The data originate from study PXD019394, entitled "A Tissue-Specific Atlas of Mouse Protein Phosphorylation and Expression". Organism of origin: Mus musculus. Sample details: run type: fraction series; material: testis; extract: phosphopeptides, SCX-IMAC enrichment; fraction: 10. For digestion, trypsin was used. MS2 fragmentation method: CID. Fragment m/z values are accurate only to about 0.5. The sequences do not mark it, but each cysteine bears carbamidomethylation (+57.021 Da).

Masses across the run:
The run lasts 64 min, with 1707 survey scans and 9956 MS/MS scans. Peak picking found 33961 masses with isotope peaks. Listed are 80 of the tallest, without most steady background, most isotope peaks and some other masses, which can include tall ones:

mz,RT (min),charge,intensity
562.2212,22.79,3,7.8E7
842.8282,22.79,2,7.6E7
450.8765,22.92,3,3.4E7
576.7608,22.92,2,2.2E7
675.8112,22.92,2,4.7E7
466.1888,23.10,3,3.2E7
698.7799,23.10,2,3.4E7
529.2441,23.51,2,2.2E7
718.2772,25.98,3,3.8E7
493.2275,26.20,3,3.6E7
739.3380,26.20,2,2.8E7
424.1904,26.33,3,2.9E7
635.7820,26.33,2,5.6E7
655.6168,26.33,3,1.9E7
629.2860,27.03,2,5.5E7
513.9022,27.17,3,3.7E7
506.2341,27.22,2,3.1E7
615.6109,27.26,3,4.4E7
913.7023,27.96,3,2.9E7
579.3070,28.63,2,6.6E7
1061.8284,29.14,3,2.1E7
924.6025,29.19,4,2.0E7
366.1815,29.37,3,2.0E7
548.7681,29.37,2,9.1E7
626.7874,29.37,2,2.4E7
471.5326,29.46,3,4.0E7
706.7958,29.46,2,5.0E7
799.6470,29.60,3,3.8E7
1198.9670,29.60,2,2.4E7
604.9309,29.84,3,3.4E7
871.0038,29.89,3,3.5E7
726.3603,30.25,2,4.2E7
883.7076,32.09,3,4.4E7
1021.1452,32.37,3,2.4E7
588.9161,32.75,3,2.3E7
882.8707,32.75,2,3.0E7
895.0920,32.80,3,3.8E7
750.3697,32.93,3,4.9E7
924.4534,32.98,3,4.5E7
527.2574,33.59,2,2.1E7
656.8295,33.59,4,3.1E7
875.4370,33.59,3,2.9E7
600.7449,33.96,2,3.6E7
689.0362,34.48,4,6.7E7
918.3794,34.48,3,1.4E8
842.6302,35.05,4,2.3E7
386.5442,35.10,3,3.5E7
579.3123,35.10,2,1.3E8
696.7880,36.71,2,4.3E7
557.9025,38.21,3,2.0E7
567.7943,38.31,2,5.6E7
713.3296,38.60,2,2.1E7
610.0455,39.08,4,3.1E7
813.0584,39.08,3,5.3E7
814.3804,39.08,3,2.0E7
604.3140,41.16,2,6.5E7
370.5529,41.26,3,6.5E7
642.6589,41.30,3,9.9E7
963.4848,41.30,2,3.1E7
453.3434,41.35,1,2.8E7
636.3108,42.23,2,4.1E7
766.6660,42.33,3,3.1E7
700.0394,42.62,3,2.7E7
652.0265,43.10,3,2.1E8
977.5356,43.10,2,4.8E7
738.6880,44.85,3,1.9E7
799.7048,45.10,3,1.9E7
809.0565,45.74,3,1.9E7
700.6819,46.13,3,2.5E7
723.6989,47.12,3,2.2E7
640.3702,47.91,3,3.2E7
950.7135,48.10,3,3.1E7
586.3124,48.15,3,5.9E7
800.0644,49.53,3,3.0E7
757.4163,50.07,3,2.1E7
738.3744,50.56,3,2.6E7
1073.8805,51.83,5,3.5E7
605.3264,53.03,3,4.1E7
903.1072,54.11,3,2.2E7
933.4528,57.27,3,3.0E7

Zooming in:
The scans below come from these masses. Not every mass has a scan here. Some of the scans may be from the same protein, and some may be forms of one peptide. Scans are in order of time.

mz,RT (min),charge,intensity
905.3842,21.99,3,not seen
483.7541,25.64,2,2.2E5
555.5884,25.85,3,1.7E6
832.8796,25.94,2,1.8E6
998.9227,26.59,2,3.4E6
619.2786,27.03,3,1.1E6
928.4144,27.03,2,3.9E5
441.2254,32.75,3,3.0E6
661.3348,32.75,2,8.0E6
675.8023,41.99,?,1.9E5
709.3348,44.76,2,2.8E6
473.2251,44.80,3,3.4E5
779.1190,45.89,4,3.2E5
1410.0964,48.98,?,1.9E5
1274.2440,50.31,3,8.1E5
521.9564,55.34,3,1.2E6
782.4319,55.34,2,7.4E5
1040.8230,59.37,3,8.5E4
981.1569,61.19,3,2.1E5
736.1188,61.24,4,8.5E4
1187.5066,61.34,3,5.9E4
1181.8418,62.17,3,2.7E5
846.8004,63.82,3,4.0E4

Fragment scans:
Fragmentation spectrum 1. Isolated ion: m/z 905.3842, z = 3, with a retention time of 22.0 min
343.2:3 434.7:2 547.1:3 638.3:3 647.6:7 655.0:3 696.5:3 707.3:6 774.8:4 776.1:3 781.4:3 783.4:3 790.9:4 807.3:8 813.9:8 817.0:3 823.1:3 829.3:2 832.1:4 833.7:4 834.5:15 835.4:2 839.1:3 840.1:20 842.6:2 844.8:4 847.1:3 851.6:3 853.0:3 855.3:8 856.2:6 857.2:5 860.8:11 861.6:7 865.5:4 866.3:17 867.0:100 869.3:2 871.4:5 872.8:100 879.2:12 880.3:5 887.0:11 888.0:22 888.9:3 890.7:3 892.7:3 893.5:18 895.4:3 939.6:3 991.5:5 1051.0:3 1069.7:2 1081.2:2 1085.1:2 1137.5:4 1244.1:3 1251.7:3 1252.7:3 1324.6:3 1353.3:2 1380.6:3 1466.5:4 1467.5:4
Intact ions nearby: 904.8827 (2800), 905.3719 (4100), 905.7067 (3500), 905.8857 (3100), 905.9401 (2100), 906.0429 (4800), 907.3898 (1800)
Call: no reliable match

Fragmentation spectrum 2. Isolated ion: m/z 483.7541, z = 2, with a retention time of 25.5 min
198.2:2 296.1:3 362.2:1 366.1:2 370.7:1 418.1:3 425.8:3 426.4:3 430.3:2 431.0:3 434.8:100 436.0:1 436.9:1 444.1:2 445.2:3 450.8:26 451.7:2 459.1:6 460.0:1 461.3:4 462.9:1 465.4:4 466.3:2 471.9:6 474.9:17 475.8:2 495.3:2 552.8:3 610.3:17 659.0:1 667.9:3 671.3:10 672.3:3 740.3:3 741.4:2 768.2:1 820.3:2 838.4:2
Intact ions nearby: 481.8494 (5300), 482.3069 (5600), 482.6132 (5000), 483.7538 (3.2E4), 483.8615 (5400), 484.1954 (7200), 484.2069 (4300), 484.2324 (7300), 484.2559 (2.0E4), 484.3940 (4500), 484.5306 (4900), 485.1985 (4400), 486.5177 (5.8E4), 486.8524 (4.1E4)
Call: KS(+79.97)PLSVQK 0.90; alternatively KS(+79.97)LPKADK 0.10
Another sequence also explains some of the peaks.
Marked peaks (best match): [(461.3, "y4"), (671.3, "y6"), (838.4, "y7"), (296.1, "b2"), (740.3, "y7-H3PO4"), (198.2, "b2-H3PO4"), (495.3, "b5-H3PO4"), (434.8, "precursor-H3PO4++"), (474.9, "precursor-H2O++"), (672.3, "y6 isotope"), (741.4, "y7-H3PO4 isotope")]

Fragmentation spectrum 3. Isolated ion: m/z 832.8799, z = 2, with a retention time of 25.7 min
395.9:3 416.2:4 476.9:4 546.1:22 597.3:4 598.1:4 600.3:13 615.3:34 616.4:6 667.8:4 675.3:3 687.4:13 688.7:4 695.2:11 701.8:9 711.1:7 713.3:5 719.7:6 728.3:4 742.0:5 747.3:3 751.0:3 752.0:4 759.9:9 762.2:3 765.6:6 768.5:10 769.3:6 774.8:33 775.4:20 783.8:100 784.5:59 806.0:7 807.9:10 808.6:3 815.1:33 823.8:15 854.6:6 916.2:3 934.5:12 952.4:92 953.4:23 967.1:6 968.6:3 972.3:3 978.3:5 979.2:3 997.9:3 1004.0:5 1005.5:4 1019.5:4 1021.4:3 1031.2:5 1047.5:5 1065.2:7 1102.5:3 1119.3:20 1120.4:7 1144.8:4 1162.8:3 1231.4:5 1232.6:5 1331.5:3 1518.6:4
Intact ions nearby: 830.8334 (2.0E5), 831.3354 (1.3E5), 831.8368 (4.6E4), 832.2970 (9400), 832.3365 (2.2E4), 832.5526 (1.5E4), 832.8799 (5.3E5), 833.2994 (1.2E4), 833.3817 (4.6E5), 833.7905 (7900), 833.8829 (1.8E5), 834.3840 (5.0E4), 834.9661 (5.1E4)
Call: KSQSDS(+79.97)PPASPSPTAK 0.98
Marked peaks: [(416.2, "y4"), (600.3, "y6"), (687.4, "y7"), (952.4, "y10"), (476.9, "y10++"), (1119.3, "y11"), (768.5, "y15++"), (546.1, "b5"), (713.3, "b6"), (978.3, "b9"), (1065.2, "b10"), (934.5, "y10-H2O"), (1021.4, "y11-H3PO4"), (1102.5, "y11-NH3"), (615.3, "b6-H3PO4"), (695.2, "b6-H2O"), (1231.4, "b12-H2O"), (675.3, "b14-H3PO4++"), (759.9, "b15++ or y15-H2O++"), (783.8, "precursor-H3PO4++"), (823.8, "precursor-H2O++"), (616.4, "b6-H3PO4 isotope"), (953.4, "y10 isotope"), (979.2, "b9 isotope"), (1120.4, "y11 isotope"), (1232.6, "b12-H2O isotope")]

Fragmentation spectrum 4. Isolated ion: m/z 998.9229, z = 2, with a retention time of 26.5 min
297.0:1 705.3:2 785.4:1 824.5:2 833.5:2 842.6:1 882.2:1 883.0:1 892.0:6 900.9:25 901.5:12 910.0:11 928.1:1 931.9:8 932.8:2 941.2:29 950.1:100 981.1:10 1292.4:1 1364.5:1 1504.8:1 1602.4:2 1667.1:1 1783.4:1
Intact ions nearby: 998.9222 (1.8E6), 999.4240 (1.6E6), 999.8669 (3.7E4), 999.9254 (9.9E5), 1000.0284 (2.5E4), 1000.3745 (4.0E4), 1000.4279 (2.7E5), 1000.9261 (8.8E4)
Call: RGT(+79.97)GGSES(+79.97)SKANGLTAESK 0.30; alternatively RGT(+79.97)GGS(+79.97)ESSKANGLTAESK 0.20; alternatively RGT(+79.97)GGSESS(+79.97)KANGLTAESK 0.15; alternatively RGTGGS(+79.97)ES(+79.97)SKANGLTAESK 0.10
These differ only in where the modification sits.
Marked peaks (best match): [(705.3, "y7"), (892.0, "b8"), (1292.4, "b12"), (297.0, "b3-H3PO4"), (1364.5, "b14-H3PO4"), (950.1, "precursor-H3PO4++")]

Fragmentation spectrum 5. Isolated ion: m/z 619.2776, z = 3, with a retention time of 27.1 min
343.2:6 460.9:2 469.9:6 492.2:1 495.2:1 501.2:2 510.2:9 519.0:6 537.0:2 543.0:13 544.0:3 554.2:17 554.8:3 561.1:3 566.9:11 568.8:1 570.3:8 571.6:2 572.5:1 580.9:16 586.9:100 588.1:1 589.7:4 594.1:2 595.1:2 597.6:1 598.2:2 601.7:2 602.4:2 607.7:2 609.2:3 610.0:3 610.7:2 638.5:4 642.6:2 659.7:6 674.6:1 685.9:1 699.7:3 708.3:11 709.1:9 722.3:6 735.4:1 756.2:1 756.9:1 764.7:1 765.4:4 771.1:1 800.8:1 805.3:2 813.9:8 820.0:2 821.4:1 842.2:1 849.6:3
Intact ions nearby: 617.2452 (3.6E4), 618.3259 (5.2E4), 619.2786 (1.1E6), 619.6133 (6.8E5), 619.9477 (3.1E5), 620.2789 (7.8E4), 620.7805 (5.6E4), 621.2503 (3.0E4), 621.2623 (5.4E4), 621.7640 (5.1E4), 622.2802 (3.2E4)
Call: SAAPLGRS(+79.97)PSRDAS(+79.97)PAR 0.85; alternatively SAAPLGRSPS(+79.97)RDAS(+79.97)PAR 0.10; alternatively SAAPLGRS(+79.97)PS(+79.97)RDASPAR 0.05
These differ only in where the modification sits.
Marked peaks (best match): [(343.2, "y3"), (510.2, "y4"), (519.0, "y9++"), (813.9, "y14++"), (543.0, "y14+++"), (849.6, "y15++"), (566.9, "y15+++"), (580.9, "b11++"), (638.5, "b12++"), (469.9, "y9-H3PO4++"), (722.3, "b8-H3PO4"), (708.3, "b14-H3PO4++"), (586.9, "precursor-H3PO4+++")]

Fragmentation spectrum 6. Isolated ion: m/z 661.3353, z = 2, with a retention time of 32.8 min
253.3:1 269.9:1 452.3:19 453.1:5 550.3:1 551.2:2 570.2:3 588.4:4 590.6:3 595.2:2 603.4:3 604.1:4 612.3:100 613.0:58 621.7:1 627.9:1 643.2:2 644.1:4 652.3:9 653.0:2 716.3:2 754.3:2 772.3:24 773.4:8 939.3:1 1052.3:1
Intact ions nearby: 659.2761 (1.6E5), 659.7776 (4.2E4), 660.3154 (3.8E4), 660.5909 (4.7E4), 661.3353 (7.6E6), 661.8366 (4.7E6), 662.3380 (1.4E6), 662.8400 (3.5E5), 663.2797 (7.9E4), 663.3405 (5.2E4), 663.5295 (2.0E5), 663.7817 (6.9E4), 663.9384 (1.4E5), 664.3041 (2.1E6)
Call: LRLS(+79.97)PSPTSQR 0.90
Marked peaks: [(588.4, "y5"), (772.3, "y7"), (570.2, "y5-H2O"), (754.3, "y7-H2O"), (452.3, "b4-H3PO4"), (716.3, "b6-H2O"), (612.3, "precursor-H3PO4++"), (652.3, "precursor-H2O++"), (453.1, "b4-H3PO4 isotope"), (773.4, "y7 isotope")]

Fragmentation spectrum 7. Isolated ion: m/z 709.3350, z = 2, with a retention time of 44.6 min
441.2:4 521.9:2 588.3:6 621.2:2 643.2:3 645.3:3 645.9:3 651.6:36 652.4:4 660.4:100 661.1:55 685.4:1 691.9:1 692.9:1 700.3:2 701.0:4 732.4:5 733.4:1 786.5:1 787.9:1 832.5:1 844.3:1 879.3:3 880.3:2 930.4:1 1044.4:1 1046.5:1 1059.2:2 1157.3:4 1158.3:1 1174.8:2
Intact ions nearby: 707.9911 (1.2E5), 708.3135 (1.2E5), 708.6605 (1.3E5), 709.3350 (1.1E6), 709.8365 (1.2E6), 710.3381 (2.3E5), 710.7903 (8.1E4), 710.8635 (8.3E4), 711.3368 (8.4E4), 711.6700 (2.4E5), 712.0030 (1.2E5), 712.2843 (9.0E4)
Call: RQSS(+79.97)FPFNLNK 0.90; alternatively RQS(+79.97)SFPFNLNK 0.10
These differ only in where the modification sits.
Marked peaks (best match): [(732.4, "y6"), (879.3, "y7"), (1044.4, "b8"), (1157.3, "b9"), (441.2, "b4-H3PO4"), (588.3, "b5-H3PO4"), (832.5, "b7-H3PO4"), (660.4, "precursor-H3PO4++"), (700.3, "precursor-H2O++"), (733.4, "y6 isotope"), (880.3, "y7 isotope"), (1158.3, "b9 isotope")]

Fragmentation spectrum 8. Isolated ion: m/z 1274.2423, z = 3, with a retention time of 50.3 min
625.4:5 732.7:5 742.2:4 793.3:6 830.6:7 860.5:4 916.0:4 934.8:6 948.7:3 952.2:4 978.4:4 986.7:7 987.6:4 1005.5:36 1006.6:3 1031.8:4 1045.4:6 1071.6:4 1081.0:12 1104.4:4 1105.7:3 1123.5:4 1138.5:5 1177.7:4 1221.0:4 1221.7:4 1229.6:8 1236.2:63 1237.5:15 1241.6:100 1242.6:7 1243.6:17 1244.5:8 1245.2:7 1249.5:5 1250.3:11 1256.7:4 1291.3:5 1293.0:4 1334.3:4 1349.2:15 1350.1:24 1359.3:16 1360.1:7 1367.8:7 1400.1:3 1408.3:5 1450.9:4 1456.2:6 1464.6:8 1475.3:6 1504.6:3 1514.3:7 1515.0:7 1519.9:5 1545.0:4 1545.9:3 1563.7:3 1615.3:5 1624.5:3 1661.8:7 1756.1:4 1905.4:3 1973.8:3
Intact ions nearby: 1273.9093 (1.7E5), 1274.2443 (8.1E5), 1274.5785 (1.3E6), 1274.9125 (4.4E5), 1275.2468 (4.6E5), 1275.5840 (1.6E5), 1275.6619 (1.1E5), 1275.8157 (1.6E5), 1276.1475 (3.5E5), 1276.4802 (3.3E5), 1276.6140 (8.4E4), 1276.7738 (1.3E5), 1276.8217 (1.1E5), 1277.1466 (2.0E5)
Call: GTSVMVTHYFLPPDDAVQ(+0.98)S(+79.97)DDDSGTVPDYNQLKK 0.50; alternatively GTSVMVTHYFLPPDDAVQS(+79.97)DDDSGTVPDYNQLKK at M+1 0.35
Either deamidation, or the instrument picked a heavier isotope.
Marked peaks (best match): [(793.3, "y6"), (1005.5, "y8"), (1104.4, "y9"), (1464.6, "y13"), (732.7, "y13++"), (1045.4, "y18++"), (1081.0, "y19++"), (1138.5, "y20++"), (1293.0, "y23++"), (1504.6, "y26++"), (1123.5, "b10"), (916.0, "b17++"), (1236.2, "b22++"), (1359.3, "b25++"), (1349.2, "y24++ or y12"), (1241.6, "precursor-H3PO4+++"), (1006.6, "y8 isotope")]

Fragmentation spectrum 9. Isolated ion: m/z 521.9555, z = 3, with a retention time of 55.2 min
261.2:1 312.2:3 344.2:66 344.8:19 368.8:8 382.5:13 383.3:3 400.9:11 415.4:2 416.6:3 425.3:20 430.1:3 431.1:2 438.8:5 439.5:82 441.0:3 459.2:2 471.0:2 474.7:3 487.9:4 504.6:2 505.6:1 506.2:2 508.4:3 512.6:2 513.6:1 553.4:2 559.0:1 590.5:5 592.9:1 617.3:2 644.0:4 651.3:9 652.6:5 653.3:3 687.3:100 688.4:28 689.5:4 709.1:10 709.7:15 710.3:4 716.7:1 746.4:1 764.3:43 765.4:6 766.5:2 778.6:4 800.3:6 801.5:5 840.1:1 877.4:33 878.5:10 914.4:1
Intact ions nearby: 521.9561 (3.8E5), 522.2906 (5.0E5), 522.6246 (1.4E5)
Call: DAHDVLLLPMQALK 0.99
Marked peaks: [(687.3, "y6"), (344.2, "y6++"), (800.3, "y7"), (400.9, "y7++"), (651.3, "b6"), (764.3, "b7"), (382.5, "b7++"), (877.4, "b8"), (439.5, "b8++"), (487.9, "b9++"), (553.4, "b10++"), (617.3, "b11++"), (709.7, "b13++"), (688.4, "y6 isotope"), (765.4, "b7 isotope"), (878.5, "b8 isotope")]

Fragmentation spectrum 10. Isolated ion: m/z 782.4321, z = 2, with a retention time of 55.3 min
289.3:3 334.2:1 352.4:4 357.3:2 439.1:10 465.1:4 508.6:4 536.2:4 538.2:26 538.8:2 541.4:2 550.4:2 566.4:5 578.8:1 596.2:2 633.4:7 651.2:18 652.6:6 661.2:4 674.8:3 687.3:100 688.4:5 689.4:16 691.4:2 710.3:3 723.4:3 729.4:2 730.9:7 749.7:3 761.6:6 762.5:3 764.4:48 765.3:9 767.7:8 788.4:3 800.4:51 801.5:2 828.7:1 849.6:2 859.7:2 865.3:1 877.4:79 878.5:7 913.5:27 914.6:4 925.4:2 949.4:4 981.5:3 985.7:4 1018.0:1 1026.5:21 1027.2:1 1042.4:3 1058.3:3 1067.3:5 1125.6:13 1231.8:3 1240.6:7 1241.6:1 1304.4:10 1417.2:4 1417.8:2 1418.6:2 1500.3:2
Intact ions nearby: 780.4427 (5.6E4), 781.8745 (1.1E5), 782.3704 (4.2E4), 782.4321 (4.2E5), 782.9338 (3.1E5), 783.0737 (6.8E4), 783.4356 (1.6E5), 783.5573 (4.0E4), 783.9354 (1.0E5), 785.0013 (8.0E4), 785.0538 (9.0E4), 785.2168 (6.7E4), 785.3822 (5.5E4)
The same neutral mass as scan 9, at another charge and at about the same time. Shared peaks include that scan's b6, b7, b8, y6 and y7.
Call: DAHDVLLLPMQALK 0.99
Marked peaks: [(687.3, "y6"), (800.4, "y7"), (913.5, "y8"), (1026.5, "y9"), (1125.6, "y10"), (1240.6, "y11"), (689.4, "y12++"), (439.1, "b4"), (538.2, "b5"), (651.2, "b6"), (764.4, "b7"), (877.4, "b8"), (1304.4, "b12"), (1417.8, "b13"), (633.4, "b6-H2O"), (688.4, "y6 isotope"), (765.3, "b7 isotope"), (801.5, "y7 isotope"), (878.5, "b8 isotope"), (914.6, "y8 isotope"), (1241.6, "y11 isotope"), (1418.6, "b13 isotope")]

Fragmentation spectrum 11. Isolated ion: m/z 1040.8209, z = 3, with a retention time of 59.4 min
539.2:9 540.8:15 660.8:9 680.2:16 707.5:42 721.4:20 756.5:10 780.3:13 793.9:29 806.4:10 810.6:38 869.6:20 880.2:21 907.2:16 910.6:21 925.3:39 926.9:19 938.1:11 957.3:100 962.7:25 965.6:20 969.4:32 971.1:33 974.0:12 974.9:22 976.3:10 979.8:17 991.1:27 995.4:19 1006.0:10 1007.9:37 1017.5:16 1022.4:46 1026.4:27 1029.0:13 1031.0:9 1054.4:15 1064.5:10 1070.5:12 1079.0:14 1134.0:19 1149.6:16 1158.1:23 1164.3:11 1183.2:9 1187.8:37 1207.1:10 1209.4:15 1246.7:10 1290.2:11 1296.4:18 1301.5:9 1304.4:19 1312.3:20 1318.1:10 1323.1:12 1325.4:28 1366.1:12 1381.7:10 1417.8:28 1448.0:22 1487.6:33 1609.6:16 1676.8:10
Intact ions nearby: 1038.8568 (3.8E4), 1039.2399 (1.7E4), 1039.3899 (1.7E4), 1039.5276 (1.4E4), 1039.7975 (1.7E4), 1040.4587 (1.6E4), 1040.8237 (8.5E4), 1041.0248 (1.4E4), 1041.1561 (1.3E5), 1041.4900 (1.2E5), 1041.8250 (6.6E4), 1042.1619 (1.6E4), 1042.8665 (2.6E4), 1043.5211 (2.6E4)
Call: no peptide assigned

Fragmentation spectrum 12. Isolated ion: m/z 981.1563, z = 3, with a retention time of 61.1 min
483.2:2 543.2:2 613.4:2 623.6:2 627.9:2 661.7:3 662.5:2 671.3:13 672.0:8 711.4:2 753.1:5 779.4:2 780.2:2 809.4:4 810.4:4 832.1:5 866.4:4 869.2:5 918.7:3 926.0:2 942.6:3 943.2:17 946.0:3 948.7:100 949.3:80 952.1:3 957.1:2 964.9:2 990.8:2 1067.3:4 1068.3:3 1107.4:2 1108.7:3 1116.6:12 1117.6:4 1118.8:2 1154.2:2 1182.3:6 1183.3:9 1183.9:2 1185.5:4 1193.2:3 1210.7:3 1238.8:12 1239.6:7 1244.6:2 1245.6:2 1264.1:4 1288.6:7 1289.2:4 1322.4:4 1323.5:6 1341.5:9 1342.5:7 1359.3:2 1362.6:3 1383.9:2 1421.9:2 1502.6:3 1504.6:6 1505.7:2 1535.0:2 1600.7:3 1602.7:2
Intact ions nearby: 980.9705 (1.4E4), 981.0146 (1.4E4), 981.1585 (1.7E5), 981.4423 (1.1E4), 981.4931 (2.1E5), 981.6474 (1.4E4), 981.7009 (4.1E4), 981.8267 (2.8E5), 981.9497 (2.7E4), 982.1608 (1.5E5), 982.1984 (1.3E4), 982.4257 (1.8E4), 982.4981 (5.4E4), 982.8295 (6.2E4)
Call: KAS(+79.97)VIMVDELLSAYPHQLSFSEAGLR 0.99
Marked peaks: [(866.4, "y8"), (1107.4, "y10"), (1244.6, "y11"), (1341.5, "y12"), (671.3, "y12++"), (1504.6, "y13"), (753.1, "y13++"), (1067.3, "y19++"), (1116.6, "y20++"), (1182.3, "y21++"), (1238.8, "y22++"), (809.4, "b7"), (1600.7, "b14"), (1323.5, "y12-H2O"), (711.4, "b7-H3PO4"), (1502.6, "b14-H3PO4"), (869.2, "b16-H3PO4++"), (948.7, "precursor-H3PO4+++"), (1245.6, "y11 isotope"), (1342.5, "y12 isotope"), (1505.7, "y13 isotope")]

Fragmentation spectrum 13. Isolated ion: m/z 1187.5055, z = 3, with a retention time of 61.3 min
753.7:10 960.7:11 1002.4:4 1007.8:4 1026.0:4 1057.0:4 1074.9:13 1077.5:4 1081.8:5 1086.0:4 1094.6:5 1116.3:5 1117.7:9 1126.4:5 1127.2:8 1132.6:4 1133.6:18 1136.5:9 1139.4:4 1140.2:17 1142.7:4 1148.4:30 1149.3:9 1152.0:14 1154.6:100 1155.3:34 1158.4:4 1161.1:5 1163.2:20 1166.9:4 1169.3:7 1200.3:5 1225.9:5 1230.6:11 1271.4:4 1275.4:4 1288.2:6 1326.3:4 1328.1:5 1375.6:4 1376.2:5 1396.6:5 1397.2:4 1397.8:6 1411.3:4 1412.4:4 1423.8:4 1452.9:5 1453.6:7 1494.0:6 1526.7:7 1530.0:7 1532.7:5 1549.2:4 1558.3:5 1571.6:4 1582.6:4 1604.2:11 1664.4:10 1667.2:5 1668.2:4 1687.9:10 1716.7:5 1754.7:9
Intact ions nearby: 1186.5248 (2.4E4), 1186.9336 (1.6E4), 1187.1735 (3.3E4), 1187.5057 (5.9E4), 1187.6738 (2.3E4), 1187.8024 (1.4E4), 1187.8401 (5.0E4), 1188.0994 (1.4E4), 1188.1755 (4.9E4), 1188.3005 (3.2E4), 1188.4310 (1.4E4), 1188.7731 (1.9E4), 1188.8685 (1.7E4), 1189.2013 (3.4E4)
Call: KGS(+79.97)STDISEDWEKDFDLDM(+15.99)TEEEVQMALSK at M+1 0.40; alternatively KGSS(+79.97)TDISEDWEKDFDLDM(+15.99)TEEEVQMALSK at M+1 0.25; alternatively KGS(+79.97)STDISEDWEKDFDLDMTEEEVQM(+15.99)ALSK at M+1 0.15; alternatively KGSST(+79.97)DISEDWEKDFDLDM(+15.99)TEEEVQMALSK at M+1 0.10
These differ only in where the modification sits.
Marked peaks (best match): [(1163.2, "y10"), (1754.7, "y15"), (1230.6, "y20++"), (1288.2, "y21++"), (1604.2, "y27++"), (1687.9, "y28++"), (960.7, "b16++"), (1074.9, "b18++"), (1148.4, "b19++"), (1328.1, "b22++"), (1571.6, "b26++"), (1667.2, "y29-H3PO4++"), (1002.4, "b10-H3PO4"), (1026.0, "b18-H3PO4++"), (1140.2, "b19-NH3++"), (1558.3, "b27-H3PO4++"), (1154.6, "precursor-H3PO4+++")]

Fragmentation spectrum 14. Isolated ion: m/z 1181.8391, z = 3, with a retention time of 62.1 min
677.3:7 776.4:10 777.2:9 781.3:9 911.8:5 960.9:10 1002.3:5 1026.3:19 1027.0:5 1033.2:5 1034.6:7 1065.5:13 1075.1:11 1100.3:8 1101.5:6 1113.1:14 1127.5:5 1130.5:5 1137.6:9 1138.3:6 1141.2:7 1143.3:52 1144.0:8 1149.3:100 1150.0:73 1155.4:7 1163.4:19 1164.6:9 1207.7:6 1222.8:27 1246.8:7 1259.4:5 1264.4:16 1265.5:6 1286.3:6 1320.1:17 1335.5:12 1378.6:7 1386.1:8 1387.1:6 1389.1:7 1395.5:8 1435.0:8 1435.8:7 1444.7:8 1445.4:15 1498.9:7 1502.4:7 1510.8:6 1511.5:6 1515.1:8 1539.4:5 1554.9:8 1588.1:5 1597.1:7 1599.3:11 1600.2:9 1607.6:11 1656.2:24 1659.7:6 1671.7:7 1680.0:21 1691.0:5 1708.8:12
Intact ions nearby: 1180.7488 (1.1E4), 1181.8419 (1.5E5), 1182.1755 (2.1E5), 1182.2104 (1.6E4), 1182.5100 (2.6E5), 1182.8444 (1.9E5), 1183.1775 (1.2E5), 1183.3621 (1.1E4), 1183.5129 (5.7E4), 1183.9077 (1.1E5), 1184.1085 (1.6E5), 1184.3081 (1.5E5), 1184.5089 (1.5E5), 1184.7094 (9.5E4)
Call: KGS(+79.97)STDISEDWEKDFDLDMTEEEVQMALSK 0.40; alternatively KGSS(+79.97)TDISEDWEKDFDLDMTEEEVQMALSK 0.35; alternatively KGSSTDIS(+79.97)EDWEKDFDLDMTEEEVQMALSK 0.15; alternatively KGSST(+79.97)DISEDWEKDFDLDMTEEEVQMALSK 0.15
These differ only in where the modification sits.
Marked peaks (best match): [(677.3, "y6"), (776.4, "y7"), (1034.6, "y9"), (1163.4, "y10"), (1264.4, "y11"), (1395.5, "y12"), (1510.8, "y13"), (1222.8, "y20++"), (1444.7, "y24++"), (1502.4, "y25++"), (1680.0, "y28++"), (1100.3, "b10"), (1286.3, "b11"), (960.9, "b16++"), (1075.1, "b18++"), (1320.1, "b22++"), (1599.3, "b27++"), (1378.6, "y12-NH3"), (1002.3, "b10-H3PO4"), (911.8, "b16-H3PO4++"), (1026.3, "b18-H3PO4++"), (1335.5, "b23-H3PO4++ or y22-H2O++"), (1149.3, "precursor-H3PO4+++"), (1164.6, "y10 isotope"), (1265.5, "y11 isotope")]

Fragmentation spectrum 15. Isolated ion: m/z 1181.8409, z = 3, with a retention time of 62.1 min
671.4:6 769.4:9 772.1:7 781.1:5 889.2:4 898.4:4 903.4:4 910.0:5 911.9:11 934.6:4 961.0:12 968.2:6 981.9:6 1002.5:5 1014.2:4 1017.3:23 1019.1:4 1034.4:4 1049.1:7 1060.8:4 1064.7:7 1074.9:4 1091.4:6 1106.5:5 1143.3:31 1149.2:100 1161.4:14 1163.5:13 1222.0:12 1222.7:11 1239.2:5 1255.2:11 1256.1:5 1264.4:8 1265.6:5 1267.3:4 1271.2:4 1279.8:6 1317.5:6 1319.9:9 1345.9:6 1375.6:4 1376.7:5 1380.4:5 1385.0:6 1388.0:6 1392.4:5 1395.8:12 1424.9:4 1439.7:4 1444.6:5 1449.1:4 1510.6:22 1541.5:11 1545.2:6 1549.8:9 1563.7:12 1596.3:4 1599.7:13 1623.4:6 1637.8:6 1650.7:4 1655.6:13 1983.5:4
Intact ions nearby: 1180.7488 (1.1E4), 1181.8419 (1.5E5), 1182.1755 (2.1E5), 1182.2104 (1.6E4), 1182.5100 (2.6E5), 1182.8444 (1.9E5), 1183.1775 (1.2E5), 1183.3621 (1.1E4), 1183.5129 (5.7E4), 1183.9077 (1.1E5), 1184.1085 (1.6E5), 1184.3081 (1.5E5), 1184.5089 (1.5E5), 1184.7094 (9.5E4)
Call: KGS(+79.97)STDISEDWEKDFDLDMTEEEVQMALSK 0.55; alternatively KGSS(+79.97)TDISEDWEKDFDLDMTEEEVQMALSK 0.30; alternatively KGSST(+79.97)DISEDWEKDFDLDMTEEEVQMALSK 0.10
These differ only in where the modification sits.
Marked peaks (best match): [(1034.4, "y9"), (1163.5, "y10"), (1264.4, "y11"), (1395.8, "y12"), (1510.6, "y13"), (1222.7, "y20++"), (1388.0, "y23++"), (1444.6, "y24++"), (1596.3, "y27++"), (769.4, "b7"), (903.4, "b15++"), (961.0, "b16++"), (1074.9, "b18++"), (1255.2, "b21++"), (1319.9, "b22++"), (1563.7, "b26++"), (1655.6, "b28++"), (671.4, "b7-H3PO4"), (1002.5, "b10-H3PO4"), (1317.5, "b12-H3PO4"), (781.1, "b14-H3PO4++"), (911.9, "b16-H3PO4++"), (1091.4, "b19-H3PO4++"), (1375.6, "b23-H2O++"), (1449.1, "b25-H3PO4++"), (1017.3, "b17++ or y9-NH3"), (1149.2, "precursor-H3PO4+++")]

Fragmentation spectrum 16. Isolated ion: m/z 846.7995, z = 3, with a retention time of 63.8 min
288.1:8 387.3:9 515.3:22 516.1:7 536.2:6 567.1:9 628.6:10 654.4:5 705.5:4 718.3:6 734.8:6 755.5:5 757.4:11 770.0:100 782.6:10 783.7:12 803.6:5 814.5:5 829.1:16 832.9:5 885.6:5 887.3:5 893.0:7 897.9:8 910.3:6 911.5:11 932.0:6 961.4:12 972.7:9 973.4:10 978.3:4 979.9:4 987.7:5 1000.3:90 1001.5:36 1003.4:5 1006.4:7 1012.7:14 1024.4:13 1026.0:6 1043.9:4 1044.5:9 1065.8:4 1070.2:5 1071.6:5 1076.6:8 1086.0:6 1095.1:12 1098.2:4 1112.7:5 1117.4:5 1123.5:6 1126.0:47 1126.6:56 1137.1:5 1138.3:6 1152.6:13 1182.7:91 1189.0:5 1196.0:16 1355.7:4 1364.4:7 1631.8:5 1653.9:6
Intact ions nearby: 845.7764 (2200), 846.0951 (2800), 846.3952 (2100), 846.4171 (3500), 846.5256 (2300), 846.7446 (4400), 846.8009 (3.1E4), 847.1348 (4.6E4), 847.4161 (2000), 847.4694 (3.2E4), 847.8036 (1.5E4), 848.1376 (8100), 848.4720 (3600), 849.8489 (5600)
Call: (-17.03)-QQLNIHGLLPPCIVSQELQVLR 0.99
Marked peaks: [(288.1, "y2"), (387.3, "y3"), (515.3, "y4"), (757.4, "y6"), (885.6, "y7"), (972.7, "y8"), (1071.6, "y9"), (770.0, "y13++"), (911.5, "y16++"), (887.3, "b8"), (1000.3, "b9"), (734.8, "b13++"), (783.7, "b14++"), (1653.9, "b15"), (1012.7, "b18++"), (1076.6, "b19++"), (1126.6, "b20++"), (1182.7, "b21++"), (516.1, "y4 isotope"), (1001.5, "b9 isotope")]

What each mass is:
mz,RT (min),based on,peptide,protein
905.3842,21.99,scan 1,unlabelled,-
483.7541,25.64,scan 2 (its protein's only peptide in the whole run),KS(+79.97)PLSVQK,Nsd2 (rests on one peptide)
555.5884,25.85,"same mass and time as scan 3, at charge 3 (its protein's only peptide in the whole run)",KSQSDS(+79.97)PPASPSPTAK,Ppp1r12b (rests on one peptide)
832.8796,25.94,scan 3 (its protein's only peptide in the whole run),KSQSDS(+79.97)PPASPSPTAK,Ppp1r12b (rests on one peptide)
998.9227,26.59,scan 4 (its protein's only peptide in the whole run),RGT(+79.97)GGSES(+79.97)SKANGLTAESK (only a guess),"Sun2, if the peptide is right (rests on one peptide)"
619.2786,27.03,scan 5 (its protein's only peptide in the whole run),SAAPLGRS(+79.97)PSRDAS(+79.97)PAR (site uncertain),Tbx2 (rests on one peptide)
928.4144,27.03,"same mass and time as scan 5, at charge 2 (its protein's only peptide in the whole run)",SAAPLGRS(+79.97)PSRDAS(+79.97)PAR (site uncertain),Tbx2 (rests on one peptide)
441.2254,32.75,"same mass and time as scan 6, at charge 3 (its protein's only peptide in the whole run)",LRLS(+79.97)PSPTSQR,Lmna (rests on one peptide)
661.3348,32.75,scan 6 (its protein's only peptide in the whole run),LRLS(+79.97)PSPTSQR,Lmna (rests on one peptide)
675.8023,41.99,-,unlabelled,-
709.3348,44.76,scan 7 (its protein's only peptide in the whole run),RQSS(+79.97)FPFNLNK (site uncertain),Ppp2r5d (rests on one peptide)
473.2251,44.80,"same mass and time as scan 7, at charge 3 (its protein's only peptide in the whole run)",RQSS(+79.97)FPFNLNK (site uncertain),Ppp2r5d (rests on one peptide)
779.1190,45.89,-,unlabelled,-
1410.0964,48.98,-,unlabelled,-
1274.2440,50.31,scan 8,GTSVMVTHYFLPPDDAVQ(+0.98)S(+79.97)DDDSGTVPDYNQLKK (uncertain),Hcfc1
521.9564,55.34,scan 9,DAHDVLLLPMQALK,Tdrd6
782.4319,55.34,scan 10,DAHDVLLLPMQALK,Tdrd6
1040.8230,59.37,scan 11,unlabelled,-
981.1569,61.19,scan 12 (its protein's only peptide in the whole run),KAS(+79.97)VIMVDELLSAYPHQLSFSEAGLR,Slc24a3 (rests on one peptide)
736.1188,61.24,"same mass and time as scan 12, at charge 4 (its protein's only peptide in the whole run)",KAS(+79.97)VIMVDELLSAYPHQLSFSEAGLR,Slc24a3 (rests on one peptide)
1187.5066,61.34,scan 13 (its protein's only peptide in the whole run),KGS(+79.97)STDISEDWEKDFDLDM(+15.99)TEEEVQMALSK at M+1 (site uncertain),Bsdc1 (rests on one peptide)
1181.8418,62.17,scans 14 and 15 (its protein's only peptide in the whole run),KGS(+79.97)STDISEDWEKDFDLDMTEEEVQMALSK (site uncertain),Bsdc1 (rests on one peptide)
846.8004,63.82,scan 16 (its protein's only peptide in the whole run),(-17.03)-QQLNIHGLLPPCIVSQELQVLR,a variant or close relative of Me1 (rests on one peptide)